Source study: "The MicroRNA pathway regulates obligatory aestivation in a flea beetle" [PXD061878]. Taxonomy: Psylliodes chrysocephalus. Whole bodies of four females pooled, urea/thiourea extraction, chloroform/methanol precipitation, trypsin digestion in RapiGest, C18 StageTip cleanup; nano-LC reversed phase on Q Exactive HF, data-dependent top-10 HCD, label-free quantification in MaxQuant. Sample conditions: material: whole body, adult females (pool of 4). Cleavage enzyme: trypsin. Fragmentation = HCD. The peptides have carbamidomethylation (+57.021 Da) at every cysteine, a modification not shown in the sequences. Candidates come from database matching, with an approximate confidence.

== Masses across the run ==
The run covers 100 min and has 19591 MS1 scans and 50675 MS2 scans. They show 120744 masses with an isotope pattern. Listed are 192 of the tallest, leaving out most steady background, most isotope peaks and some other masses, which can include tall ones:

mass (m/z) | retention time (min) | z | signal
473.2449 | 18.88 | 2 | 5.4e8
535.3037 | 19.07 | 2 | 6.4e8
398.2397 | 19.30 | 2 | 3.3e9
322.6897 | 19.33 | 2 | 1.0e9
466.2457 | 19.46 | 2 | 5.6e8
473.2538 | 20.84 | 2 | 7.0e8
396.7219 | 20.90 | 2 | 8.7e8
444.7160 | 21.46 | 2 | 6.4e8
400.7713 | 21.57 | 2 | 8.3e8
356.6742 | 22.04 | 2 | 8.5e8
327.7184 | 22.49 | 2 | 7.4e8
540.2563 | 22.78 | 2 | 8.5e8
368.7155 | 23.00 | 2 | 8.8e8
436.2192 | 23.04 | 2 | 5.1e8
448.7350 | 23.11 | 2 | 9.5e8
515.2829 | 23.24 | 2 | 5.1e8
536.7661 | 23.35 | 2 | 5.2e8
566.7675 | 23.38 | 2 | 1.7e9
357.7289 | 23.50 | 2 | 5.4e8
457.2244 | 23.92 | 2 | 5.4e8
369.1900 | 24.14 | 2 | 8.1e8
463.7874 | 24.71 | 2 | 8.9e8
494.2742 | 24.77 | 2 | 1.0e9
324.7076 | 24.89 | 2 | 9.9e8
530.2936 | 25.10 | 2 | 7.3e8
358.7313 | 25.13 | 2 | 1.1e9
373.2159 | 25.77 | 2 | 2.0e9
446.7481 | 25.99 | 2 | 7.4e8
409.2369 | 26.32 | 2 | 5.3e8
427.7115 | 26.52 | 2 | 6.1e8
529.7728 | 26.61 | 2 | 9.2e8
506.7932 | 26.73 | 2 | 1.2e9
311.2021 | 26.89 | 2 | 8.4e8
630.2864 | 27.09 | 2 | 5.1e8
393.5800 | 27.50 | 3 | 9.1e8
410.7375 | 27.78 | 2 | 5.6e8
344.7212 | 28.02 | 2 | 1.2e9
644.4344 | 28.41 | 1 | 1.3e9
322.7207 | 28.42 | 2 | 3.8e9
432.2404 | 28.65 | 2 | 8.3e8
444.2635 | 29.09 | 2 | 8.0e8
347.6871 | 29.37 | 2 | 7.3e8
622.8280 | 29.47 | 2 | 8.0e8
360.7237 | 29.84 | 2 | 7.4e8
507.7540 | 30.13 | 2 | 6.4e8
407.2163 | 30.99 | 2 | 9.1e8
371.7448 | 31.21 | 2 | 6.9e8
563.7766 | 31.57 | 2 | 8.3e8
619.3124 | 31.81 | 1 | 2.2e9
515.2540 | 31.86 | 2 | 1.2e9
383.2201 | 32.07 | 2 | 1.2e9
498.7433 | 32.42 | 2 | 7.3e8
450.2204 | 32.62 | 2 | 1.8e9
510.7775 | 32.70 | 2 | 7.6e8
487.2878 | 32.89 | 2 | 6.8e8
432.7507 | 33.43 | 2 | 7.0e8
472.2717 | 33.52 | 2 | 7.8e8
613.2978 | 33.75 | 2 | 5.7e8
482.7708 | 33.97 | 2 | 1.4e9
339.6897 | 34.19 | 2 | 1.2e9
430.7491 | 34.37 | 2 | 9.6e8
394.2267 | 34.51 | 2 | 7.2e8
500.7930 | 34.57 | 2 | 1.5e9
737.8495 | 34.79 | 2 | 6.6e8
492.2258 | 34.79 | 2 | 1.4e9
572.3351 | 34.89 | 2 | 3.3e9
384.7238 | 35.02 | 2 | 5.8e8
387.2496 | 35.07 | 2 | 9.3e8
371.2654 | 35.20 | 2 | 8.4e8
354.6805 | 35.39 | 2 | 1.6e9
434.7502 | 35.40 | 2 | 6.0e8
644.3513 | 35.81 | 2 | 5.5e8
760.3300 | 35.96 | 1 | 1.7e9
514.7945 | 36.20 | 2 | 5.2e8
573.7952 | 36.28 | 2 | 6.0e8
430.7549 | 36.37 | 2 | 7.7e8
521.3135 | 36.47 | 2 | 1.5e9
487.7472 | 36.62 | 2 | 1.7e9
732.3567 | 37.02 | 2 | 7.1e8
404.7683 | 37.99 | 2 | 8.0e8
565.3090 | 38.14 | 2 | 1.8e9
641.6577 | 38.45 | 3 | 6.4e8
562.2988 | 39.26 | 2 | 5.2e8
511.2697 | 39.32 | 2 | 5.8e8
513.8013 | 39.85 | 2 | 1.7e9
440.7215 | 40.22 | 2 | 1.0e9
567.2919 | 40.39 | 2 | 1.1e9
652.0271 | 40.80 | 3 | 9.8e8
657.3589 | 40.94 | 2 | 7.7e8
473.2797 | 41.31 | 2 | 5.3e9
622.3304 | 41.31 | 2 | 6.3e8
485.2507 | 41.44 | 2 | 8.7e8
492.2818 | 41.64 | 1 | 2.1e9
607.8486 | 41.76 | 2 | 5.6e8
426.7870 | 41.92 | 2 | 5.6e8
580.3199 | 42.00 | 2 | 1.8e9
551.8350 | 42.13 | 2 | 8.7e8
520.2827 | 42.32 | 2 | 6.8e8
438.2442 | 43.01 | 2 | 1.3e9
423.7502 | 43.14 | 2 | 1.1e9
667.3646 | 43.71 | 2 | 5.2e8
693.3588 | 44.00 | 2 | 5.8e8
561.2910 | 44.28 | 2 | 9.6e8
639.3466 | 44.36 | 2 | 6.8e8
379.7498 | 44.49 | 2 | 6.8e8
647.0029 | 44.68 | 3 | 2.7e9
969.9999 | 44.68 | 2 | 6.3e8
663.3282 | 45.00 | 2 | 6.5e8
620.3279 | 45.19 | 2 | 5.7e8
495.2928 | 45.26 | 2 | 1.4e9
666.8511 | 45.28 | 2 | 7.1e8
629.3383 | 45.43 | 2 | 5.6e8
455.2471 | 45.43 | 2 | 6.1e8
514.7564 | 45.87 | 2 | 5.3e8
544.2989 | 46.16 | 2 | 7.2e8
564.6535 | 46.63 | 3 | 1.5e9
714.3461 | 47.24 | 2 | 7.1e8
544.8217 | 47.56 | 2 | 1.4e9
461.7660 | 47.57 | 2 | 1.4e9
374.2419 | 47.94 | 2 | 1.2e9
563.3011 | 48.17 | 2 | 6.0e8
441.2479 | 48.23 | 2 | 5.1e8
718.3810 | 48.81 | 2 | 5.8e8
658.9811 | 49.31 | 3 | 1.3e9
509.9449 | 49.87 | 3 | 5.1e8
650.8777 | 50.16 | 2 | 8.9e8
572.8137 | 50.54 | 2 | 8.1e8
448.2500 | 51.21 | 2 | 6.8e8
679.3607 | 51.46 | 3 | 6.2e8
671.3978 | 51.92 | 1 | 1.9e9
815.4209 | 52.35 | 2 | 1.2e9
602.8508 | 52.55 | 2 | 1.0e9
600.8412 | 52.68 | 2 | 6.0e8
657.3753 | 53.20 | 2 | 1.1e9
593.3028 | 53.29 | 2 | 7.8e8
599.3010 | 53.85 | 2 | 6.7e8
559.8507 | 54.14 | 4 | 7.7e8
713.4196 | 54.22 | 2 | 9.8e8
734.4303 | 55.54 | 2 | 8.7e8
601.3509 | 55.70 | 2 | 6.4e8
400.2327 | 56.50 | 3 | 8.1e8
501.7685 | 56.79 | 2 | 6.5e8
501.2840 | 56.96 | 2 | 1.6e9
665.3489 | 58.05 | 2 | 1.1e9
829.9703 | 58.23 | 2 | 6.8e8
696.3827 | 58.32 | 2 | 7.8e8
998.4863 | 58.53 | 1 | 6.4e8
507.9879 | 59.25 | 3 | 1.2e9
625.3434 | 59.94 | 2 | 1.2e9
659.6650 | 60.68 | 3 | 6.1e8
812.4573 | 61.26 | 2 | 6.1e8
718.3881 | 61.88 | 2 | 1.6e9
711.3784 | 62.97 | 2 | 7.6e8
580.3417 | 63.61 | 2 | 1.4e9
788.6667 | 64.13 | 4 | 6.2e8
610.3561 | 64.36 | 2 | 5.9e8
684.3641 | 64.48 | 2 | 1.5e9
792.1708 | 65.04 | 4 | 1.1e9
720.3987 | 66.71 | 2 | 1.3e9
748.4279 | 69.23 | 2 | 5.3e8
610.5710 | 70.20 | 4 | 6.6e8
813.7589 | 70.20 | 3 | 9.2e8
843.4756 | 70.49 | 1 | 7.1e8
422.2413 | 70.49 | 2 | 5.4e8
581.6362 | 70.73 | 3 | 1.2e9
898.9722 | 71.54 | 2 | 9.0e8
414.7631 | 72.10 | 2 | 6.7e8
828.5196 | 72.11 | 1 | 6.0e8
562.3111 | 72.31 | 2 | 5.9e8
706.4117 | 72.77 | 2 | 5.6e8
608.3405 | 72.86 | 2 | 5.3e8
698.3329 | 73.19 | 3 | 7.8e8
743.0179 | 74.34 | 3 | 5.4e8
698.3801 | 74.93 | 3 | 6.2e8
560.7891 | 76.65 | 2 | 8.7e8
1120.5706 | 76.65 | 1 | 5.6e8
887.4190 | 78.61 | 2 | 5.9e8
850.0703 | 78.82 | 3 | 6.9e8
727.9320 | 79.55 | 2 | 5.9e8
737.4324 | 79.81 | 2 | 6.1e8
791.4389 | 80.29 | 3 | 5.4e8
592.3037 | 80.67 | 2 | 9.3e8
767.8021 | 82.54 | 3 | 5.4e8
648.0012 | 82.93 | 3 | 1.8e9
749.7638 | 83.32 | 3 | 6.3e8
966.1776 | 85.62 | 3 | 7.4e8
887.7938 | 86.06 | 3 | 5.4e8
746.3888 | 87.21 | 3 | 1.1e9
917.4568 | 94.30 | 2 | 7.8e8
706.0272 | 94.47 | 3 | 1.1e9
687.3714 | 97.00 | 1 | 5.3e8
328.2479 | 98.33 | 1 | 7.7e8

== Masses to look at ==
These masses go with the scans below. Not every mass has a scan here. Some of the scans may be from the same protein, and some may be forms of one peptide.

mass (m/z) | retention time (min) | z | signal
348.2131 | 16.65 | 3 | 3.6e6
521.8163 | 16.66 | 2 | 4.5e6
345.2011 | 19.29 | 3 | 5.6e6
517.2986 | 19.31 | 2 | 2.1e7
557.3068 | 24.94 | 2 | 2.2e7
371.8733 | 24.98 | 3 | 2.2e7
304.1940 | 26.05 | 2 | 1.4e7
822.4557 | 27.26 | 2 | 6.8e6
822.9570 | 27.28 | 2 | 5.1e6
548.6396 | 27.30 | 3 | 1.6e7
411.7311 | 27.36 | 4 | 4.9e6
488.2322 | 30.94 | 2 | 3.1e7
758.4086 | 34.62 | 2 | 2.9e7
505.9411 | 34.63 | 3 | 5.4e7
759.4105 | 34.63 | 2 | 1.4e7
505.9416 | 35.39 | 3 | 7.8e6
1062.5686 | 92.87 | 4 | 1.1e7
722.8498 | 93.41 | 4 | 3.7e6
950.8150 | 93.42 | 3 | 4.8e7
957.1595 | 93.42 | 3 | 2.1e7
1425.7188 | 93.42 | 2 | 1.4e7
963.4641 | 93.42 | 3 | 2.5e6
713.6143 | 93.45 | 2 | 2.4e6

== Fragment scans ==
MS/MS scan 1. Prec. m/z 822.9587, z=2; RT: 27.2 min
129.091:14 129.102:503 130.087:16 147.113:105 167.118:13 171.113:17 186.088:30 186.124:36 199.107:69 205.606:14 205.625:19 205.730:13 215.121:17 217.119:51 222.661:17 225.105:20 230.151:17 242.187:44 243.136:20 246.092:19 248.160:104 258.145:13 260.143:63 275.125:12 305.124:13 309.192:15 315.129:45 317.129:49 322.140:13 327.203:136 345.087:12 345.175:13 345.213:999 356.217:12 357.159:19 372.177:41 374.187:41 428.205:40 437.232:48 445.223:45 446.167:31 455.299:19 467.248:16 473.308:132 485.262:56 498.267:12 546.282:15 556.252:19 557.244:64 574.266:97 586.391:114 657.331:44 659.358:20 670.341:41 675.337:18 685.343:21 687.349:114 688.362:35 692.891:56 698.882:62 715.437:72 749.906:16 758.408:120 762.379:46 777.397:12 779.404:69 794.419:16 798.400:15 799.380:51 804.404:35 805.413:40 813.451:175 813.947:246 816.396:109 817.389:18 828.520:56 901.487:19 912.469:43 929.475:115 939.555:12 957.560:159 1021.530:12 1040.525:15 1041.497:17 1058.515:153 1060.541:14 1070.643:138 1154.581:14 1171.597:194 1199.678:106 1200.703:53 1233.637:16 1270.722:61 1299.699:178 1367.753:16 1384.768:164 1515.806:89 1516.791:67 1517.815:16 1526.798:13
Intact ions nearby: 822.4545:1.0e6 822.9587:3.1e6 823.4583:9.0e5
Peptide call: KMNAEIEIELKPTK as its M+1 isotope
Estimated probability: 0.99
Protein: Vitellogenin (PSYICH_LOCUS4678, A0A9P0GB72)
Explained peaks: y1-H2O at 129.102, y1-NH3 at 130.087, y1 at 147.113, internal-PT-CO at 171.113, internal-NA at 186.088, internal-PT at 199.107, y2-H2O at 230.151, internal-LK at 242.187, internal-EI at 243.136, internal-MN at 246.092, y2 at 248.160, b2 at 260.143, internal-NAE at 315.129, internal-MNA at 317.129, y3-H2O at 327.203, y3 at 345.213, internal-IEI at 356.217, b3-NH3 at 357.159, internal-EIE at 372.177, b3 at 374.187, b4 at 445.223, internal-MNAE at 446.167, y4-H2O at 455.299, y4 at 473.308, internal-EIEI at 485.262, b5-H2O at 556.252, b5-NH3 at 557.244, b5 at 574.266, y5 at 586.391, a6 at 659.358, b6 at 687.349, y12^2 at 692.891, b12^2 at 698.882, y6 at 715.437, y13^2 at 758.408, precursor-H2O^2 at 813.451, precursor-NH3^2 at 813.947, b7 at 816.396, y7 at 828.520, a8 at 901.487, b8 at 929.475, y8-H2O at 939.555, y8 at 957.560, b9-NH3 at 1041.497, b9 at 1058.515, y9 at 1070.643, b10-NH3 at 1154.581, b10 at 1171.597, y10 at 1199.678, y11 at 1270.722, b11 at 1299.699, y12-NH3 at 1367.753, y12 at 1384.768, y13 at 1515.806

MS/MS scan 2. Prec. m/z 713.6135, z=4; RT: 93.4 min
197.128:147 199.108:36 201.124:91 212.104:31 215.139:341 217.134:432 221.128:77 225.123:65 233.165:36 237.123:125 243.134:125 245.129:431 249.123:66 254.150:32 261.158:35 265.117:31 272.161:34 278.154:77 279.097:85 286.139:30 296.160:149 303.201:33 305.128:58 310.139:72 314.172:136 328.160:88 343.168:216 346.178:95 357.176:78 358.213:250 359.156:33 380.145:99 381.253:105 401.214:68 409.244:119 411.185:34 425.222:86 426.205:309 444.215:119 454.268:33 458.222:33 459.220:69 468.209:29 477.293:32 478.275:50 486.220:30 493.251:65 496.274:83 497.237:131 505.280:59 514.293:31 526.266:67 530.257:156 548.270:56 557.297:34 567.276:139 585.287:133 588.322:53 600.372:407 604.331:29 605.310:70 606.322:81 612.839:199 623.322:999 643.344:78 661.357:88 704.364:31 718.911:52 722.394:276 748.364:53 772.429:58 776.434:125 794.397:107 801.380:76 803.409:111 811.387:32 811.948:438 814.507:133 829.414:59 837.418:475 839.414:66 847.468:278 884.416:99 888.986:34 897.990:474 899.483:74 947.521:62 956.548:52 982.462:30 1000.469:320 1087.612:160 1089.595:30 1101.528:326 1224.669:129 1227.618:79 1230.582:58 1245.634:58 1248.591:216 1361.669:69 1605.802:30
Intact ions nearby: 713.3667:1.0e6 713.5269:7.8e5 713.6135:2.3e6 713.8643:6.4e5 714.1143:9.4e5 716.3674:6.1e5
Peptide call: EIALSFPTETGVPFLFTYDVPTFMK as its M+1 isotope
Estimated probability: 0.99
Protein: Vitellogenin (PSYICH_LOCUS4678, A0A9P0GB72)
Explained peaks: a2 at 215.139, b2-H2O at 225.123, b2 at 243.134, internal-GVP at 254.150, internal-ALS at 272.161, y2 at 278.154, b3-H2O at 296.160, b3 at 314.172, internal-FPT at 346.178, internal-PFL at 358.213, internal-TYD at 380.145, b4-H2O at 409.244, y3 at 425.222, internal-PTETG at 486.220, b5-H2O at 496.274, internal-PFLF at 505.280, b5 at 514.293, y4 at 526.266, internal-PTETGV at 585.287, y5-H2O at 605.310, y5 at 623.322, b6-H2O at 643.344, b6 at 661.357, y6 at 722.394, y13-H2O^2 at 794.397, y13^2 at 803.409, y7 at 837.418, y8-H2O at 982.462, y8 at 1000.469, y9 at 1101.528, b12-H2O at 1227.618, y10-H2O at 1230.582, b12 at 1245.634, y10 at 1248.591, y11 at 1361.669, y13 at 1605.802

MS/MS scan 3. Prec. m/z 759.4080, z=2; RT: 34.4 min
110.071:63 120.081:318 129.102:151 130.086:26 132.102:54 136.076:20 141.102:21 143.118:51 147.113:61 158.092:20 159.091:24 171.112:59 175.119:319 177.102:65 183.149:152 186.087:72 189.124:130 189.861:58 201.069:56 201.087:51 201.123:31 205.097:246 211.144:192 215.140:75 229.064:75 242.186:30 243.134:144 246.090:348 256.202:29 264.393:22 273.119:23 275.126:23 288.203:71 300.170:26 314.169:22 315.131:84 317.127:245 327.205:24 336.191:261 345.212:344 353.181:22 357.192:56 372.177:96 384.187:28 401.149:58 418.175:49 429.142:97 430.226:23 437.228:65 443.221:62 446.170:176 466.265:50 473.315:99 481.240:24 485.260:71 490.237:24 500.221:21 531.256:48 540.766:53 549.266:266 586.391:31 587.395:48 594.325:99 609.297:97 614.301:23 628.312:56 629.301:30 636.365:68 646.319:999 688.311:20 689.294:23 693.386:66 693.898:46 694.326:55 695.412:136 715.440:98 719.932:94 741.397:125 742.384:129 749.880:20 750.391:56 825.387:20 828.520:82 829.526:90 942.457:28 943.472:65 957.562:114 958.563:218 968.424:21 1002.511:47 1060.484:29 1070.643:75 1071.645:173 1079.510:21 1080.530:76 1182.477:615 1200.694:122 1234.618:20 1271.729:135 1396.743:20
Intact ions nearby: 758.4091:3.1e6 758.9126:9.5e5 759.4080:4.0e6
Peptide call: MNAEIEIELKPTK as its M+2 isotope
Estimated probability: 0.99
Protein: Vitellogenin (PSYICH_LOCUS4678, A0A9P0GB72)
Explained peaks: y1-H2O at 129.102, y1-NH3 at 130.086, y1 at 147.113, b2-NH3 at 229.064, b2 at 246.090, b3 at 317.127, y3-H2O at 327.205, y3 at 345.212, a4 at 418.175, b4-NH3 at 429.142, b4 at 446.170, y5 at 586.391, y5 iso1 at 587.395, y6 at 715.440, y7 at 828.520, y7 iso1 at 829.526, y8 at 957.562, y8 iso1 at 958.563, y9 at 1070.643, y9 iso1 at 1071.645

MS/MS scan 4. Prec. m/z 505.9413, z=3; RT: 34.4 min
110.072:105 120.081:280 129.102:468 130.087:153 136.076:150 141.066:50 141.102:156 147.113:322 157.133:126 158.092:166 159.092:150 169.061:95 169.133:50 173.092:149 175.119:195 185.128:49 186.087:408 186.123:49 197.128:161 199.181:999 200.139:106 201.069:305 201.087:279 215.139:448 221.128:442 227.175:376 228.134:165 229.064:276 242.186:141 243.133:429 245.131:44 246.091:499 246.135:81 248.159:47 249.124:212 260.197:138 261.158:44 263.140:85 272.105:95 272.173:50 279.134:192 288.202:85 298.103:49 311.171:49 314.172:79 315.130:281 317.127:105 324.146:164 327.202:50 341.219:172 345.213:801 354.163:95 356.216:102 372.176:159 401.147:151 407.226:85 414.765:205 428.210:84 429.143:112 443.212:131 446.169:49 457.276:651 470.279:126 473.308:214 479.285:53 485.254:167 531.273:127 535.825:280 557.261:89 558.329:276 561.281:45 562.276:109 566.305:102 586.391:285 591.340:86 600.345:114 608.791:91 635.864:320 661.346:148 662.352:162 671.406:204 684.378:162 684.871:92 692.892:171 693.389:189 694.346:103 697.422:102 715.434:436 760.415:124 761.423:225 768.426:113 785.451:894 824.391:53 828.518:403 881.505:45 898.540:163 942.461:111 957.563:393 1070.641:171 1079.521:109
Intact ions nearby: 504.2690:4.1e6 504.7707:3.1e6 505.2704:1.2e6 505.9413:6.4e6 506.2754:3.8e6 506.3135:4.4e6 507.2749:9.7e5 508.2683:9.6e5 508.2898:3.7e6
Peptide call: MNAEIEIELKPTK
Estimated probability: 0.99
Protein: Vitellogenin (PSYICH_LOCUS4678, A0A9P0GB72)
Explained peaks: y1-H2O at 129.102, y1-NH3 at 130.087, y1 at 147.113, b2-NH3 at 229.064, b2 at 246.091, y2 at 248.159, internal-AEI at 314.172, internal-NAE at 315.130, b3 at 317.127, y3-H2O at 327.202, y3 at 345.213, internal-EIE-H2O at 354.163, internal-IEI at 356.216, internal-EIE at 372.176, y7^2 at 414.765, internal-NAEI at 428.210, b4-NH3 at 429.143, internal-AEIE at 443.212, b4 at 446.169, y8-H2O^2 at 470.279, y4 at 473.308, y8^2 at 479.285, y9^2 at 535.825, y5 at 586.391, y10-H2O^2 at 591.340, y10^2 at 600.345, y11^2 at 635.864, y12-NH3^2 at 684.378, y12^2 at 692.892, y12^2 iso1 at 693.389, y6-H2O at 697.422, y6 at 715.434, y7 at 828.518, y8 at 957.563, y9 at 1070.641

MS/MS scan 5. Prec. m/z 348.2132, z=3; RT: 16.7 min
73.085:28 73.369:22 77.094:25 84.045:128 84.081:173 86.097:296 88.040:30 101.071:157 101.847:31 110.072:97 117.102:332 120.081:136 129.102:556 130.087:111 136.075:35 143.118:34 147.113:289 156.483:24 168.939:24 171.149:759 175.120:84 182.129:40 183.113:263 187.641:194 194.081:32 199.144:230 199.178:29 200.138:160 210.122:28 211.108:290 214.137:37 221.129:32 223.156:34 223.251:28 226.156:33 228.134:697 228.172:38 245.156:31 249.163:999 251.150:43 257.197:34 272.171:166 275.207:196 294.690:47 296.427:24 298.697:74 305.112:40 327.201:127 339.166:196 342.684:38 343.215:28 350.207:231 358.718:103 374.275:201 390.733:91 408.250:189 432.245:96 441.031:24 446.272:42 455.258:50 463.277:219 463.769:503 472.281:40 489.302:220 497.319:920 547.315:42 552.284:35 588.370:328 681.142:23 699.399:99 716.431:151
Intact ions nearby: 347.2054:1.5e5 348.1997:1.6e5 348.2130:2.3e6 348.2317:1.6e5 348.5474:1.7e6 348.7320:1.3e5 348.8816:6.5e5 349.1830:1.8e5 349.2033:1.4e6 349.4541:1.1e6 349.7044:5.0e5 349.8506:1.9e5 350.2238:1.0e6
Peptide call: VQVQVDVKK
Estimated probability: 0.99
Protein: Vitellogenin (PSYICH_LOCUS4678, A0A9P0GB72)
Explained peaks: imm(Q-NH3) at 84.045, imm(K-NH3) at 84.081, imm(D) at 88.040, imm(Q) at 101.071, y1-H2O at 129.102, y1-NH3 at 130.087, y1 at 147.113, y3^2 at 187.641, a2 at 200.138, b2-H2O at 210.122, b2-NH3 at 211.108, b2 at 228.134, internal-VK at 228.172, y4^2 at 245.156, y2-H2O at 257.197, y2 at 275.207, y5^2 at 294.690, b3 at 327.201, y6-NH3^2 at 350.207, y6^2 at 358.718, y3 at 374.275, y7^2 at 408.250, b4 at 455.258, y8-H2O^2 at 463.277, y8-NH3^2 at 463.769, y8^2 at 472.281, y4 at 489.302, y5 at 588.370, y6-NH3 at 699.399, y6 at 716.431

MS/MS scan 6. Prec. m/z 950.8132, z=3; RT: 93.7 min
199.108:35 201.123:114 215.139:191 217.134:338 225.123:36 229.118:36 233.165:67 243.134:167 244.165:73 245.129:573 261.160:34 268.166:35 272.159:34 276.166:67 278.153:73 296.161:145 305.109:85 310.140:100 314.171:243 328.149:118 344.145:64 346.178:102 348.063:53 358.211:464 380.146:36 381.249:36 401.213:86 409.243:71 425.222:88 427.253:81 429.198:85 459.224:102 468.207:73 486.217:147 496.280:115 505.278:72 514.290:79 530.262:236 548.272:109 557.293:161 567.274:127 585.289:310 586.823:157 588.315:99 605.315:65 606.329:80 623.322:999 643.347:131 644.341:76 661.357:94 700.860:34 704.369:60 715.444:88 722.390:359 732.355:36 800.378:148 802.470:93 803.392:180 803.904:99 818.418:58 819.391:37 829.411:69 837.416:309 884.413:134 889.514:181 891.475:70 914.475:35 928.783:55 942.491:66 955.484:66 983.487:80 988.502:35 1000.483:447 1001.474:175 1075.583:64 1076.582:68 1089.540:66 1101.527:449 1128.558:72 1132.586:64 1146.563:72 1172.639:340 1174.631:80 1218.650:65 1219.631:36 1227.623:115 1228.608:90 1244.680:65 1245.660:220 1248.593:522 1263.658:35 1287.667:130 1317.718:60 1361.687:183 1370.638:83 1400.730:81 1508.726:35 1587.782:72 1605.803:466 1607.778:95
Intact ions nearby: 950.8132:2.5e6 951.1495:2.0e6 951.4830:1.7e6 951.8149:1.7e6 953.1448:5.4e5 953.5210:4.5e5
Peptide call: EIALSFPTETGVPFLFTYDVPTFMK
Estimated probability: 0.99
Protein: Vitellogenin (PSYICH_LOCUS4678, A0A9P0GB72)
Explained peaks: internal-PT at 199.108, internal-LS at 201.123, a2 at 215.139, internal-FP-CO at 217.134, b2-H2O at 225.123, internal-FL-CO at 233.165, b2 at 243.134, internal-FP at 245.129, internal-FL at 261.160, internal-ALS at 272.159, y2 at 278.153, b3-H2O at 296.161, internal-PTE-H2O at 310.140, b3 at 314.171, internal-PTE at 328.149, internal-FPT at 346.178, internal-PFL at 358.211, internal-TYD at 380.146, b4-H2O at 409.243, y3 at 425.222, b4 at 427.253, internal-PTET at 429.198, internal-PTETG at 486.217, b5-H2O at 496.280, internal-PFLF at 505.278, b5 at 514.290, internal-PTETGV at 585.289, y5-H2O at 605.315, internal-PFLFT at 606.329, y5 at 623.322, b6-H2O at 643.347, b6 at 661.357, y6-H2O at 704.369, y6 at 722.390, y13^2 at 803.392, y7-H2O at 819.391, y7 at 837.416, b9 at 988.502, y8 at 1000.483, b10 at 1089.540, y9 at 1101.527, b11-H2O at 1128.558, b11 at 1146.563, b12-H2O at 1227.623, b12 at 1245.660, y10 at 1248.593, y11 at 1361.687, y12 at 1508.726, y13-H2O at 1587.782, y13 at 1605.803

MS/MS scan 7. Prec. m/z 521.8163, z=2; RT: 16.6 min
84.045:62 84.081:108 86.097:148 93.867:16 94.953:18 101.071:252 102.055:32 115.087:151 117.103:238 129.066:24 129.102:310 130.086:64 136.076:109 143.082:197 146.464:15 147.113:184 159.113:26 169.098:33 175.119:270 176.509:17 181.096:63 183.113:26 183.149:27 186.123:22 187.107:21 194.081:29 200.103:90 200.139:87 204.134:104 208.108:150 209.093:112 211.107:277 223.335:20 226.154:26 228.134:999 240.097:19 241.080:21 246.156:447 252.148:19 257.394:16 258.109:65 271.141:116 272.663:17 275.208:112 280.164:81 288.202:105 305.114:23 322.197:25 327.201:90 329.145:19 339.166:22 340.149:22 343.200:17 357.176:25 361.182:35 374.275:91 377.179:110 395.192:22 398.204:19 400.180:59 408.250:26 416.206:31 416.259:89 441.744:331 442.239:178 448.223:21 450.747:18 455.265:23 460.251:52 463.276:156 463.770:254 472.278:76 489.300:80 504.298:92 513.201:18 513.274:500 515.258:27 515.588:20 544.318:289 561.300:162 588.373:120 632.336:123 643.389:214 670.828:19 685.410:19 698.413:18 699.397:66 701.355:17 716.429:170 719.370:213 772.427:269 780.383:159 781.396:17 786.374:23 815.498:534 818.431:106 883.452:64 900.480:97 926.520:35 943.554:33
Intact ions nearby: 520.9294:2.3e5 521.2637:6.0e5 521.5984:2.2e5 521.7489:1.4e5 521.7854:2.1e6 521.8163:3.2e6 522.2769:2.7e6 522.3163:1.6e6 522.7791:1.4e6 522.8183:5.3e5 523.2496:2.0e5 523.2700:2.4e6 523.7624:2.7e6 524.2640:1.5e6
The same neutral mass as scan 5, in a different charge state and at about the same time. The peaks in common include that scan's y1, y2, y3, y4, y5, y6, y7^2 and y8^2.
Peptide call: VQVQVDVKK
Estimated probability: 0.99
Protein: Vitellogenin (PSYICH_LOCUS4678, A0A9P0GB72)
Explained peaks: imm(Q-NH3) at 84.045, imm(K-NH3) at 84.081, imm(Q) at 101.071, y1-H2O at 129.102, y1-NH3 at 130.086, y1 at 147.113, a2 at 200.139, b2-NH3 at 211.107, b2 at 228.134, y2 at 275.208, b3 at 327.201, y3 at 374.275, y7^2 at 408.250, b4 at 455.265, y8-H2O^2 at 463.276, y8-NH3^2 at 463.770, y8^2 at 472.278, y4 at 489.300, y5 at 588.373, y6-H2O at 698.413, y6-NH3 at 699.397, y6 at 716.429, y7 at 815.498, y8-NH3 at 926.520, y8 at 943.554
Apparently also in the isolation window: QPVSATVDAR, charge 2, m/z 522.28; its peaks: y1 at 175.119, y2 at 246.156, y3 at 361.182, y4 at 460.251, y5 at 561.300, y6 at 632.336, y7 at 719.370, y8 at 818.431

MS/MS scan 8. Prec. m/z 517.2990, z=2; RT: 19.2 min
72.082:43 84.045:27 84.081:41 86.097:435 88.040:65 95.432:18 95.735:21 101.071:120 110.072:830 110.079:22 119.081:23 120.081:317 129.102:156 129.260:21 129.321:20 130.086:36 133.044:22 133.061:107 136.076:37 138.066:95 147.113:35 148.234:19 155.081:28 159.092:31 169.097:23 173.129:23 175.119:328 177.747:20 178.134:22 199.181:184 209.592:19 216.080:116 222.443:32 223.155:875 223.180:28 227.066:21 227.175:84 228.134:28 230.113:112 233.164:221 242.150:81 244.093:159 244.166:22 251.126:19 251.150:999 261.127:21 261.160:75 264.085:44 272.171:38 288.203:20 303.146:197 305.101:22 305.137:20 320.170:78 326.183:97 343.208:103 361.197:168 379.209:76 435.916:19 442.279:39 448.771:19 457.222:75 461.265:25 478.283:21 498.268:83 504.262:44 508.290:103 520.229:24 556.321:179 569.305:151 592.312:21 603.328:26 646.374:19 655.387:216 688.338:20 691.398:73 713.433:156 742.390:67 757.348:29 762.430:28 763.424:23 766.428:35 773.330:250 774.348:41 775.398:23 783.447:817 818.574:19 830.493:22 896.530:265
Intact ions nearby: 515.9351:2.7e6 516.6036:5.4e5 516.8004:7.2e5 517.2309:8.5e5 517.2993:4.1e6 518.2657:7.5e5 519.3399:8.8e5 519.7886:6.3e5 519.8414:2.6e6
Peptide call: HLQVNVPAR
Estimated probability: 0.99
Protein: Vitellogenin (PSYICH_LOCUS4678, A0A9P0GB72)
Explained peaks: imm(V) at 72.082, imm(Q-NH3) at 84.045, imm(L/I) at 86.097, imm(Q) at 101.071, imm(H) at 110.072, internal-PA at 169.097, y1 at 175.119, a2 at 223.155, internal-QV at 228.134, internal-LQ at 242.150, b2 at 251.150, y3-NH3 at 326.183, y3 at 343.208, b3-H2O at 361.197, b3 at 379.209, y4 at 442.279, y8^2 at 448.771, b4 at 478.283, precursor-H2O^2 at 508.290, y5 at 556.321, b5 at 592.312, y6 at 655.387, b6 at 691.398, y7-NH3 at 766.428, y7 at 783.447, y8 at 896.530

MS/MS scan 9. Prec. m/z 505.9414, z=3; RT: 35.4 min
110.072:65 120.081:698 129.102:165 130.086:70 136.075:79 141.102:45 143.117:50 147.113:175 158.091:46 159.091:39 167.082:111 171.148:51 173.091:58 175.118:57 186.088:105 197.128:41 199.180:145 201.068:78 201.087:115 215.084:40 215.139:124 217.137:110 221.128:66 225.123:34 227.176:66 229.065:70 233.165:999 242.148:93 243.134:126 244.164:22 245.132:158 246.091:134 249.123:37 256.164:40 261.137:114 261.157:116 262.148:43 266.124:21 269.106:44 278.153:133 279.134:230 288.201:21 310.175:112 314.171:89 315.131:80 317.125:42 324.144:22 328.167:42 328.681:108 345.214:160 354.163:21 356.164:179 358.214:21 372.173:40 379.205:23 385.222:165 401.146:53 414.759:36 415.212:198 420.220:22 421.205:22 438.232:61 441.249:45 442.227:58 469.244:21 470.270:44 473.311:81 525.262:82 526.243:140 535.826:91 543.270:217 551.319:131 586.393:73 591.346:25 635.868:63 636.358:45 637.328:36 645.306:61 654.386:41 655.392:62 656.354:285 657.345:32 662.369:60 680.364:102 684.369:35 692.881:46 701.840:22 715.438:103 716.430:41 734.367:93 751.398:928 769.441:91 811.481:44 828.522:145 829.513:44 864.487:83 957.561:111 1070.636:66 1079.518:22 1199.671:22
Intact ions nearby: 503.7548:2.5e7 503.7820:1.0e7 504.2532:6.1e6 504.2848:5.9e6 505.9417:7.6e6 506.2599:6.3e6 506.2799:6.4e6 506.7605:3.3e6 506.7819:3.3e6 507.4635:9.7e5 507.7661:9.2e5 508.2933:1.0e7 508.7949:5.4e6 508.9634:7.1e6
The same precursor as scan 4. The peaks in common include that scan's y6, y7, y7^2, y8, y9, y9^2, y11^2 and y12^2.
Peptide call: MNAEIEIELKPTK
Estimated probability: 0.99
Protein: Vitellogenin (PSYICH_LOCUS4678, A0A9P0GB72)
Explained peaks: y1-H2O at 129.102, y1-NH3 at 130.086, y1 at 147.113, b2-NH3 at 229.065, b2 at 246.091, b3 at 317.125, y3 at 345.214, y7^2 at 414.759, y8-H2O^2 at 470.270, y4 at 473.311, y9^2 at 535.826, y5 at 586.393, y10-H2O^2 at 591.346, y11^2 at 635.868, y12-NH3^2 at 684.369, y12^2 at 692.881, y6 at 715.438, y7-NH3 at 811.481, y7 at 828.522, y8 at 957.561, y9 at 1070.636, y10 at 1199.671
Apparently also in the isolation window: FIAELQYK, charge 2, m/z 506.28; its peaks: b2 at 261.157, y2 at 310.175, y3 at 438.232, y4 at 551.319, y5 at 680.364, y6 at 751.398, y7 at 864.487

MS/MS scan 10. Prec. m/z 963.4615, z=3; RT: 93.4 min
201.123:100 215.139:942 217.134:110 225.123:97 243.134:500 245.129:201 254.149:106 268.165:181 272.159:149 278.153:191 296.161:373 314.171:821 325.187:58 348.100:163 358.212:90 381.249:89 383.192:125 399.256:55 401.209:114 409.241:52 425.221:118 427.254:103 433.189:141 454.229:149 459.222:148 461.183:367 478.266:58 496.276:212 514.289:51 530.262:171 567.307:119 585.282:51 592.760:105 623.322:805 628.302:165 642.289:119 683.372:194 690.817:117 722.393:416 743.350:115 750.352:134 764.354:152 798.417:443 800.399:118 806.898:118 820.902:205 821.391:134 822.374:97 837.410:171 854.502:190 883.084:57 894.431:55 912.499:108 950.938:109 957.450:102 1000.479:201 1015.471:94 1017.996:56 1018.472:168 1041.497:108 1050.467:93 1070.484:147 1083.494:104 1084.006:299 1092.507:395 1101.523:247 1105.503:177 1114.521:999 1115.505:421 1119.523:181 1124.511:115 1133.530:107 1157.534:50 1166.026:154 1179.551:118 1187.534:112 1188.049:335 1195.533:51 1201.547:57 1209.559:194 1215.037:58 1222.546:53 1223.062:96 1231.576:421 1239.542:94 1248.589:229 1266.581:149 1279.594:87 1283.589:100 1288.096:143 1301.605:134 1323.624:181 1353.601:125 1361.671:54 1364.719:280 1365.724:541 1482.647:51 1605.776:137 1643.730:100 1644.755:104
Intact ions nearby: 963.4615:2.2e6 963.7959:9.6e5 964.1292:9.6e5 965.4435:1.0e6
Compared with scan 6, the neutral mass is about 37.94 Da heavier. Shared peaks include scan 6's y5, y6, y7, y8, y9, y10, y11 and y13. Moved by the same mass: that scan's b12 to 1283.589.
Peptide call: EIALSFPTETGVPFLFTYDVPTFMK, carrying a calcium ion in place of two protons (+37.947 Da) at an undetermined site
Estimated probability: 0.90
Protein: Vitellogenin (PSYICH_LOCUS4678, A0A9P0GB72)
Explained peaks: internal-LS at 201.123, a2 at 215.139, internal-FP-CO at 217.134, b2-H2O at 225.123, b2 at 243.134, internal-FP at 245.129, internal-GVP at 254.149, internal-ALS at 272.159, y2 at 278.153, b3-H2O at 296.161, b3 at 314.171, internal-PFL at 358.212, b4-H2O at 409.241, y3 at 425.221, b4 at 427.254, b5-H2O at 496.276, b5 at 514.289, y5 at 623.322, y6 at 722.393, y7 at 837.410, precursor-H2O^3 at 957.450, y8 at 1000.479, y17^2 at 1015.471, y9 at 1101.523, y19-H2O^2 at 1105.503, y19^2 at 1114.521, y20-NH3^2 at 1179.551, y20^2 at 1188.049, y21-H2O^2 at 1222.546, y21-NH3^2 at 1223.062, y21^2 at 1231.576, y10 at 1248.589, y22-NH3^2 at 1279.594, b12 at 1283.589, y22^2 at 1288.096, y23^2 at 1323.624, y11 at 1361.671, y13 at 1605.776

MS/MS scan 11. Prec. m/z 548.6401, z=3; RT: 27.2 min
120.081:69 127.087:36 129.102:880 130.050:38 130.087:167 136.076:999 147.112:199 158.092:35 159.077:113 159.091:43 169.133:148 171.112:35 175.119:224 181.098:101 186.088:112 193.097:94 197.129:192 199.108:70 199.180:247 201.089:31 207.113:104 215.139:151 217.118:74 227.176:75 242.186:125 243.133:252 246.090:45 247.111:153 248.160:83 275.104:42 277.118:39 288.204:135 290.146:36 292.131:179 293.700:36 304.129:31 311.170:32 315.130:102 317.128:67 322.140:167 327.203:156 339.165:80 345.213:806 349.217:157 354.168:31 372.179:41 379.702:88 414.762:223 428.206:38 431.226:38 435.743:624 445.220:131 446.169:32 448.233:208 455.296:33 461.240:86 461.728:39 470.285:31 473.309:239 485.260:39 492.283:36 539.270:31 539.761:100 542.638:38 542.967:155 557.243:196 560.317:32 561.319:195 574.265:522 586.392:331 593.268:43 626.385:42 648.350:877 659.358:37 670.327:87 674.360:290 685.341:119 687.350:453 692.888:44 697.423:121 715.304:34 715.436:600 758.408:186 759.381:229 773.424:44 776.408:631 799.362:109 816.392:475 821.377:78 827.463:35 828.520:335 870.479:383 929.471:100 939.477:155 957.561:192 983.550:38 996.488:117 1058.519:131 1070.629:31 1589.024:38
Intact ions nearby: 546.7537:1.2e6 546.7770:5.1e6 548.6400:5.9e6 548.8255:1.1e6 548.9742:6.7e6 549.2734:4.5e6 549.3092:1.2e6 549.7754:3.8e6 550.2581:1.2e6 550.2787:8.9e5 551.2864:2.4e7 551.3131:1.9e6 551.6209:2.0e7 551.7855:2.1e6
Against scan 9, this peptide measures about 128.10 Da heavier. Shared peaks include that scan's y3, y4, y5, y6, y7, y7^2, y8 and y12^2. Moved by the same mass: that scan's b3 to 445.220 (b4 here).
Peptide call: KMNAEIEIELKPTK
Estimated probability: 0.99
Protein: Vitellogenin (PSYICH_LOCUS4678, A0A9P0GB72)
Explained peaks: y1-H2O at 129.102, y1-NH3 at 130.087, y1 at 147.112, y2 at 248.160, y5^2 at 293.700, internal-NAE at 315.130, internal-MNA at 317.128, y3-H2O at 327.203, y3 at 345.213, y6-H2O^2 at 349.217, internal-EIE-H2O at 354.168, internal-EIE at 372.179, y7^2 at 414.762, b4 at 445.220, internal-MNAE at 446.169, y4-H2O at 455.296, y4 at 473.309, internal-EIEI at 485.260, precursor-H2O^3 at 542.638, precursor-NH3^3 at 542.967, b5-NH3 at 557.243, b5 at 574.265, y5 at 586.392, a6 at 659.358, b6-NH3 at 670.327, b6 at 687.350, y12^2 at 692.888, y6-H2O at 697.423, y6 at 715.436, y13^2 at 758.408, b7-NH3 at 799.362, b7 at 816.392, y7 at 828.520, b8 at 929.471, y8 at 957.561, b9 at 1058.519
Apparently also in the isolation window: TGYQSLCIR, charge 2, m/z 549.27; its peaks: b2 at 159.077, y1 at 175.119, y2 at 288.204, b3 at 322.140, y3 at 448.233, y4 at 561.319, y5 at 648.350, y6 at 776.408, y7 at 939.477, y8 at 996.488

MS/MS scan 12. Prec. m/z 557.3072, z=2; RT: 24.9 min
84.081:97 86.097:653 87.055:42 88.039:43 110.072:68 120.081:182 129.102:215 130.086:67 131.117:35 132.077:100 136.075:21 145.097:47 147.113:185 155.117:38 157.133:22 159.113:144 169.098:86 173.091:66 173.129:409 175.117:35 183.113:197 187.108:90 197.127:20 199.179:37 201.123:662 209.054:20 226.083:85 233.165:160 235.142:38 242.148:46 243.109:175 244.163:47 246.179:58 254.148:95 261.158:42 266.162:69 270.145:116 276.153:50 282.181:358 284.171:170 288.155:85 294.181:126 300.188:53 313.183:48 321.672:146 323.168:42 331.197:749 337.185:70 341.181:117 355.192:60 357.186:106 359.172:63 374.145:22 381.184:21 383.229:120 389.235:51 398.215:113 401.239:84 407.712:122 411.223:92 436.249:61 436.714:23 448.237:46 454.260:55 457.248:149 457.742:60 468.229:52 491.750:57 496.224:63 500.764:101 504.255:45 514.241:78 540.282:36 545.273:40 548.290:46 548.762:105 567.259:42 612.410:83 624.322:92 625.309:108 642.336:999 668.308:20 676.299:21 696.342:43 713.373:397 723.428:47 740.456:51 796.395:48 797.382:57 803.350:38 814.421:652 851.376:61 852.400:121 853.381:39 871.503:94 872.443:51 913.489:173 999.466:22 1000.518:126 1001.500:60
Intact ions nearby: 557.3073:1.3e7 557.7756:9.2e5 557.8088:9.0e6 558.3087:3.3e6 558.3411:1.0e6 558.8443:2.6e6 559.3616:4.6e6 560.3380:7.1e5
Peptide call: LSVTAPFNHK
Estimated probability: 0.99
Protein: Vitellogenin (PSYICH_LOCUS4678, A0A9P0GB72)
Explained peaks: imm(K-NH3) at 84.081, imm(L/I) at 86.097, imm(N) at 87.055, imm(H) at 110.072, imm(F) at 120.081, y1-H2O at 129.102, y1-NH3 at 130.086, internal-TA-CO at 145.097, y1 at 147.113, internal-SV-CO at 159.113, internal-AP at 169.098, internal-TA at 173.091, a2 at 173.129, b2-H2O at 183.113, internal-SV at 187.108, b2 at 201.123, y2-H2O at 266.162, internal-TAP at 270.145, b3-H2O at 282.181, y2 at 284.171, internal-SVT at 288.155, b3 at 300.188, y5^2 at 321.672, y6^2 at 357.186, internal-PFN at 359.172, y3-NH3 at 381.184, b4-H2O at 383.229, y3 at 398.215, b4 at 401.239, y7^2 at 407.712, y8^2 at 457.248, y9^2 at 500.764, y5-NH3 at 625.309, y5 at 642.336, y6-NH3 at 696.342, y6 at 713.373, y7 at 814.421, y8 at 913.489, y9 at 1000.518

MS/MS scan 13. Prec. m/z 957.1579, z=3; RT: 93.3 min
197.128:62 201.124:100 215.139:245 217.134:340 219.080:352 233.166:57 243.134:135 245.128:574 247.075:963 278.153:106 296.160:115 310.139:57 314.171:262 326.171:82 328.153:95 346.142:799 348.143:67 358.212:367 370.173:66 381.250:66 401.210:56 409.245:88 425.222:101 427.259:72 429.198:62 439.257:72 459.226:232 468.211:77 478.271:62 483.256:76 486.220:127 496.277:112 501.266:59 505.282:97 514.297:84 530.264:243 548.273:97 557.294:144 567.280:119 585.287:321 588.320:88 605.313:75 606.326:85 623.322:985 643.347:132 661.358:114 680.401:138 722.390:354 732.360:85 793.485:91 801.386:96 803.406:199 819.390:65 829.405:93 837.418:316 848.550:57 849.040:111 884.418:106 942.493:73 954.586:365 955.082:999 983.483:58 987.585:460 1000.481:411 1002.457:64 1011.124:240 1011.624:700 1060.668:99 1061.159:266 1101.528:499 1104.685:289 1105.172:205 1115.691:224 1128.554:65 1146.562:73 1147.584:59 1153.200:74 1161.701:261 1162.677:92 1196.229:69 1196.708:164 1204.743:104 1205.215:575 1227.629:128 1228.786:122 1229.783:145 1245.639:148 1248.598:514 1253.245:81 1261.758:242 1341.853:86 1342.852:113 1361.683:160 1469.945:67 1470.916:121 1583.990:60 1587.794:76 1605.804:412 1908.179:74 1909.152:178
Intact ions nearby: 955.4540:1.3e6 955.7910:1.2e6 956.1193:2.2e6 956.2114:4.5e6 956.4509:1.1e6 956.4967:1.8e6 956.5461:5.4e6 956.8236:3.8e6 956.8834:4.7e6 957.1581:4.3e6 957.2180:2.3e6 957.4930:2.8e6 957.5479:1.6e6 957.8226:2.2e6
Peptide call: EIALSFP(+15.99)TETGVPFLFTYDVPTFMK as its M+3 isotope
Estimated probability: 0.55
Also possible: EIALSFPTETGVP(+15.99)FLFTYDVPTFMK as its M+3 isotope, 0.15
These differ only in where the modification sits.
Protein: Vitellogenin (PSYICH_LOCUS4678, A0A9P0GB72), if the peptide is right
Explained peaks (top candidate): a2 at 215.139, b2 at 243.134, y2 at 278.153, b3-H2O at 296.160, b3 at 314.171, internal-PFL at 358.212, b4-H2O at 409.245, y3 at 425.222, b4 at 427.259, b5-H2O at 496.277, internal-PFLF at 505.282, y5-H2O at 605.313, internal-PFLFT at 606.326, y5 at 623.322, b6-H2O at 643.347, b6 at 661.358, y6 at 722.390, y13^2 at 803.406, y7 at 837.418, y8 at 1000.481, y9 at 1101.528, y10 at 1248.598, y11 at 1361.683, y13-H2O at 1587.794, y13 at 1605.804

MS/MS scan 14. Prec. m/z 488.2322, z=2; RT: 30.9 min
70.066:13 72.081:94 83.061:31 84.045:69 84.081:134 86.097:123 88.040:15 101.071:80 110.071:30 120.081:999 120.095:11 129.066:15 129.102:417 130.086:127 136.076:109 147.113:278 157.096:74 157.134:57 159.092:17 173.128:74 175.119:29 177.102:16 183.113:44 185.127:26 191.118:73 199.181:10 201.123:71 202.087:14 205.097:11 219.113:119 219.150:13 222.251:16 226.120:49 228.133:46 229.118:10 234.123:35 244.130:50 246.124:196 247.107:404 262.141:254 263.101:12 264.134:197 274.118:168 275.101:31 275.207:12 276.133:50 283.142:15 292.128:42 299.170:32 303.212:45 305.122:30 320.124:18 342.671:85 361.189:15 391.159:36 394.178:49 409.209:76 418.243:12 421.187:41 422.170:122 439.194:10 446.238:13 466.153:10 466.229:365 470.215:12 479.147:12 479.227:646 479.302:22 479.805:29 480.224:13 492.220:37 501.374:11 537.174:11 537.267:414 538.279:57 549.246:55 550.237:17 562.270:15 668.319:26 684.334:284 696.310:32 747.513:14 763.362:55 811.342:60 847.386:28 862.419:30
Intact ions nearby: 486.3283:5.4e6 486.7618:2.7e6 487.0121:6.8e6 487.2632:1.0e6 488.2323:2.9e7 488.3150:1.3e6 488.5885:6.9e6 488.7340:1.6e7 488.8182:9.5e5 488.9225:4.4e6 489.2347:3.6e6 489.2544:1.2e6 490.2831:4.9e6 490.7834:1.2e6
Peptide call: QYFAGFDK
Estimated probability: 0.99
Protein: Vitellogenin (PSYICH_LOCUS4678, A0A9P0GB72)
Explained peaks: imm(Q-NH3) at 84.045, imm(K-NH3) at 84.081, imm(D) at 88.040, a1 at 101.071, imm(F) at 120.081, internal-AG at 129.066, y1-H2O at 129.102, y1-NH3 at 130.086, imm(Y) at 136.076, y1 at 147.113, internal-GF-CO at 177.102, internal-FA-CO at 191.118, internal-GF at 205.097, internal-FA at 219.113, y2-H2O at 244.130, y2 at 262.141, internal-FD at 263.101, a2 at 264.134, b2-H2O at 274.118, b2-NH3 at 275.101, internal-FAG at 276.133, b2 at 292.128, internal-GFD at 320.124, y6^2 at 342.671, internal-AGFD at 391.159, y3 at 409.209, b3-H2O at 421.187, b3-NH3 at 422.170, b3 at 439.194, y4 at 466.229, precursor-H2O^2 at 479.227, b4-H2O at 492.220, y5 at 537.267, b5-H2O at 549.246, y6 at 684.334, b6-H2O at 696.310, b7-H2O at 811.342

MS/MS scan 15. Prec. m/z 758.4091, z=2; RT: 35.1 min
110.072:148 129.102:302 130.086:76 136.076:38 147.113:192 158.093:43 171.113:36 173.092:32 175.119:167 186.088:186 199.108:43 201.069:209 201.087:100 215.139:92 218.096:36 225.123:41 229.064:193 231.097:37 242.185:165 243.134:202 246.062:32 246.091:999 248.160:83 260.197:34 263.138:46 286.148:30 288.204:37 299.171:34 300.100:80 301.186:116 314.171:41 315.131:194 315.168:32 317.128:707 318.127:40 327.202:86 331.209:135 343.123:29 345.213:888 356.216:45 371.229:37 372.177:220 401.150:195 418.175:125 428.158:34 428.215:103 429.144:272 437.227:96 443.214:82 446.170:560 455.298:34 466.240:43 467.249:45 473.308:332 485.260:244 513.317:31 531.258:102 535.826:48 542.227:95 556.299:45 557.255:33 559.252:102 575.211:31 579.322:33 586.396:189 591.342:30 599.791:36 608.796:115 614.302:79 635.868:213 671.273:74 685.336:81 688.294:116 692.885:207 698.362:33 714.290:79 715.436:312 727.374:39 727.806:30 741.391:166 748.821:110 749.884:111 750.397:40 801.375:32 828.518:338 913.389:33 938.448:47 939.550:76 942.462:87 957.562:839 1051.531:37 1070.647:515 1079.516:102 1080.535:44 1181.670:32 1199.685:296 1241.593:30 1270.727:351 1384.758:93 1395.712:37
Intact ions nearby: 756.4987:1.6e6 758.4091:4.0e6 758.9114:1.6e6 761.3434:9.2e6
Same neutral mass as scan 9, at another charge and at about the same time. The peaks in common include scan 9's y6, y7, y8, y9, y9^2, y10, y11^2 and y12^2.
Peptide call: MNAEIEIELKPTK
Estimated probability: 0.99
Protein: Vitellogenin (PSYICH_LOCUS4678, A0A9P0GB72)
Explained peaks: y1-H2O at 129.102, y1-NH3 at 130.086, y1 at 147.113, internal-NA-CO at 158.093, internal-PT-CO at 171.113, internal-AE-CO at 173.092, internal-NA at 186.088, internal-PT at 199.108, internal-AE at 201.087, internal-EI-CO at 215.139, a2 at 218.096, internal-EI-H2O at 225.123, b2-NH3 at 229.064, internal-LK at 242.185, internal-EI at 243.134, b2 at 246.091, y2 at 248.160, b3-NH3 at 300.100, internal-AEI at 314.171, internal-NAE at 315.131, b3 at 317.128, y3-H2O at 327.202, y3 at 345.213, internal-IEI at 356.216, internal-ELK at 371.229, internal-EIE at 372.177, a4 at 418.175, b4-H2O at 428.158, internal-NAEI at 428.215, b4-NH3 at 429.144, internal-AEIE at 443.214, b4 at 446.170, y4-H2O at 455.298, y4 at 473.308, internal-EIEI at 485.260, a5 at 531.258, y9^2 at 535.826, b5-NH3 at 542.227, b5 at 559.252, y5 at 586.396, y10-H2O^2 at 591.342, y11^2 at 635.868, b6-NH3 at 671.273, b6 at 688.294, y12^2 at 692.885, y6 at 715.436, b7 at 801.375, y7 at 828.518, b8-NH3 at 913.389, y8-H2O at 939.550, y8 at 957.562, y9 at 1070.647, y10-H2O at 1181.670, y10 at 1199.685, y11 at 1270.727, y12 at 1384.758

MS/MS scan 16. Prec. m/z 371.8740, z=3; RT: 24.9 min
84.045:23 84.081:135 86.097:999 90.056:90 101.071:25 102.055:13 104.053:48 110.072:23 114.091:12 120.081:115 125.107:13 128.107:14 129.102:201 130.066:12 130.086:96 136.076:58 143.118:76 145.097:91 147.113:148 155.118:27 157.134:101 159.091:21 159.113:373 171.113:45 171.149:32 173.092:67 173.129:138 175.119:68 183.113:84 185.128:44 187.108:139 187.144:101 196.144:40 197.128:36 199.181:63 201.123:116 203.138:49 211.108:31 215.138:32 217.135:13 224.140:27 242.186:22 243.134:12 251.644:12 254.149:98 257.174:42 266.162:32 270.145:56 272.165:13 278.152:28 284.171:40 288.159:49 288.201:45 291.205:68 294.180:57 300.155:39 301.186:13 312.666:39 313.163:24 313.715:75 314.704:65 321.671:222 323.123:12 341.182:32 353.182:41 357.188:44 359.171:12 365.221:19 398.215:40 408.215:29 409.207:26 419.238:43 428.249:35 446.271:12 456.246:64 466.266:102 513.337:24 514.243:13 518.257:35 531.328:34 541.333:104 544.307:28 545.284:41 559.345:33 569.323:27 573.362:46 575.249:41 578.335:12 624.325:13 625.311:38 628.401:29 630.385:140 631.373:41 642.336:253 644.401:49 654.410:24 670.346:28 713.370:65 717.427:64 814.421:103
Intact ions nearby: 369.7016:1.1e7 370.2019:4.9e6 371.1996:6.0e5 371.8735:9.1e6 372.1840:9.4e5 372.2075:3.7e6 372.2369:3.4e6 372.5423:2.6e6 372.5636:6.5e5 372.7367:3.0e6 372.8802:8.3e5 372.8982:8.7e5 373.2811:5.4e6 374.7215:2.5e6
The same neutral mass as scan 12, in a different charge state and at about the same time. Recurring here: scan 12's y1, y2, y3, y5, y5^2, y6, y6^2 and y7.
Peptide call: LSVTAPFNHK
Estimated probability: 0.99
Protein: Vitellogenin (PSYICH_LOCUS4678, A0A9P0GB72)
Explained peaks: imm(K-NH3) at 84.081, imm(L/I) at 86.097, imm(H) at 110.072, imm(F) at 120.081, y1-H2O at 129.102, y1-NH3 at 130.086, y1 at 147.113, a2 at 173.129, b2-H2O at 183.113, b2 at 201.123, y2-H2O at 266.162, internal-TAP at 270.145, y2 at 284.171, y5^2 at 321.671, y6^2 at 357.188, internal-PFN at 359.171, y3 at 398.215, y4 at 545.284, y5-NH3 at 625.311, y5 at 642.336, y6 at 713.370, y7 at 814.421

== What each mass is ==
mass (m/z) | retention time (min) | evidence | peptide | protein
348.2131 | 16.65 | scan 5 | VQVQVDVKK | Vitellogenin (A0A9P0GB72)
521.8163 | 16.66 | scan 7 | VQVQVDVKK | Vitellogenin (A0A9P0GB72)
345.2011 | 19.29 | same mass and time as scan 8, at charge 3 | HLQVNVPAR | Vitellogenin (A0A9P0GB72)
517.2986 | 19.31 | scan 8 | HLQVNVPAR | Vitellogenin (A0A9P0GB72)
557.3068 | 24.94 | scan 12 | LSVTAPFNHK | Vitellogenin (A0A9P0GB72)
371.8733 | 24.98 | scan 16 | LSVTAPFNHK | Vitellogenin (A0A9P0GB72)
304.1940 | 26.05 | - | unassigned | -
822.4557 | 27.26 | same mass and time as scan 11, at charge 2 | KMNAEIEIELKPTK | Vitellogenin (A0A9P0GB72)
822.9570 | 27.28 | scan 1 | KMNAEIEIELKPTK as its M+1 isotope | Vitellogenin (A0A9P0GB72)
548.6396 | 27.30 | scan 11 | KMNAEIEIELKPTK | Vitellogenin (A0A9P0GB72)
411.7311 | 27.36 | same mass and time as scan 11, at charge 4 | KMNAEIEIELKPTK | Vitellogenin (A0A9P0GB72)
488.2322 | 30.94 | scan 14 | QYFAGFDK | Vitellogenin (A0A9P0GB72)
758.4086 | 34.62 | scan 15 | MNAEIEIELKPTK | Vitellogenin (A0A9P0GB72)
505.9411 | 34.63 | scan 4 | MNAEIEIELKPTK | Vitellogenin (A0A9P0GB72)
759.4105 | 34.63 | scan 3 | MNAEIEIELKPTK as its M+2 isotope | Vitellogenin (A0A9P0GB72)
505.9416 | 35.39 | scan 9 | MNAEIEIELKPTK | Vitellogenin (A0A9P0GB72)
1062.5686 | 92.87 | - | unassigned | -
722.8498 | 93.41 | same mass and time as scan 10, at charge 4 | EIALSFPTETGVPFLFTYDVPTFMK and a calcium ion in place of two protons (+37.947 Da), position not fixed by the fragments | Vitellogenin (A0A9P0GB72)
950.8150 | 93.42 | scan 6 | EIALSFPTETGVPFLFTYDVPTFMK | Vitellogenin (A0A9P0GB72)
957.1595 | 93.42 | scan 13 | EIALSFP(+15.99)TETGVPFLFTYDVPTFMK as its M+3 isotope (uncertain) | Vitellogenin (A0A9P0GB72), if the peptide is right
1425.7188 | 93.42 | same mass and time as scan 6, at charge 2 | EIALSFPTETGVPFLFTYDVPTFMK | Vitellogenin (A0A9P0GB72)
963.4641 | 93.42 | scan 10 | EIALSFPTETGVPFLFTYDVPTFMK with a calcium ion in place of two protons (+37.947 Da) (unlocalised) | Vitellogenin (A0A9P0GB72)
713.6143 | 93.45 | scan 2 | EIALSFPTETGVPFLFTYDVPTFMK as its M+1 isotope | Vitellogenin (A0A9P0GB72)

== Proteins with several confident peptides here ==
- Scans 1, 2, 3, 4, 5, 6, 7, 8, 9, 10, 11, 12, 14, 15 and 16: 7 peptides of Vitellogenin (PSYICH_LOCUS4678, A0A9P0GB72). These scans cover residues 928-952 and 995-1043 of its 1793 residues. Scan 13 may belong here too.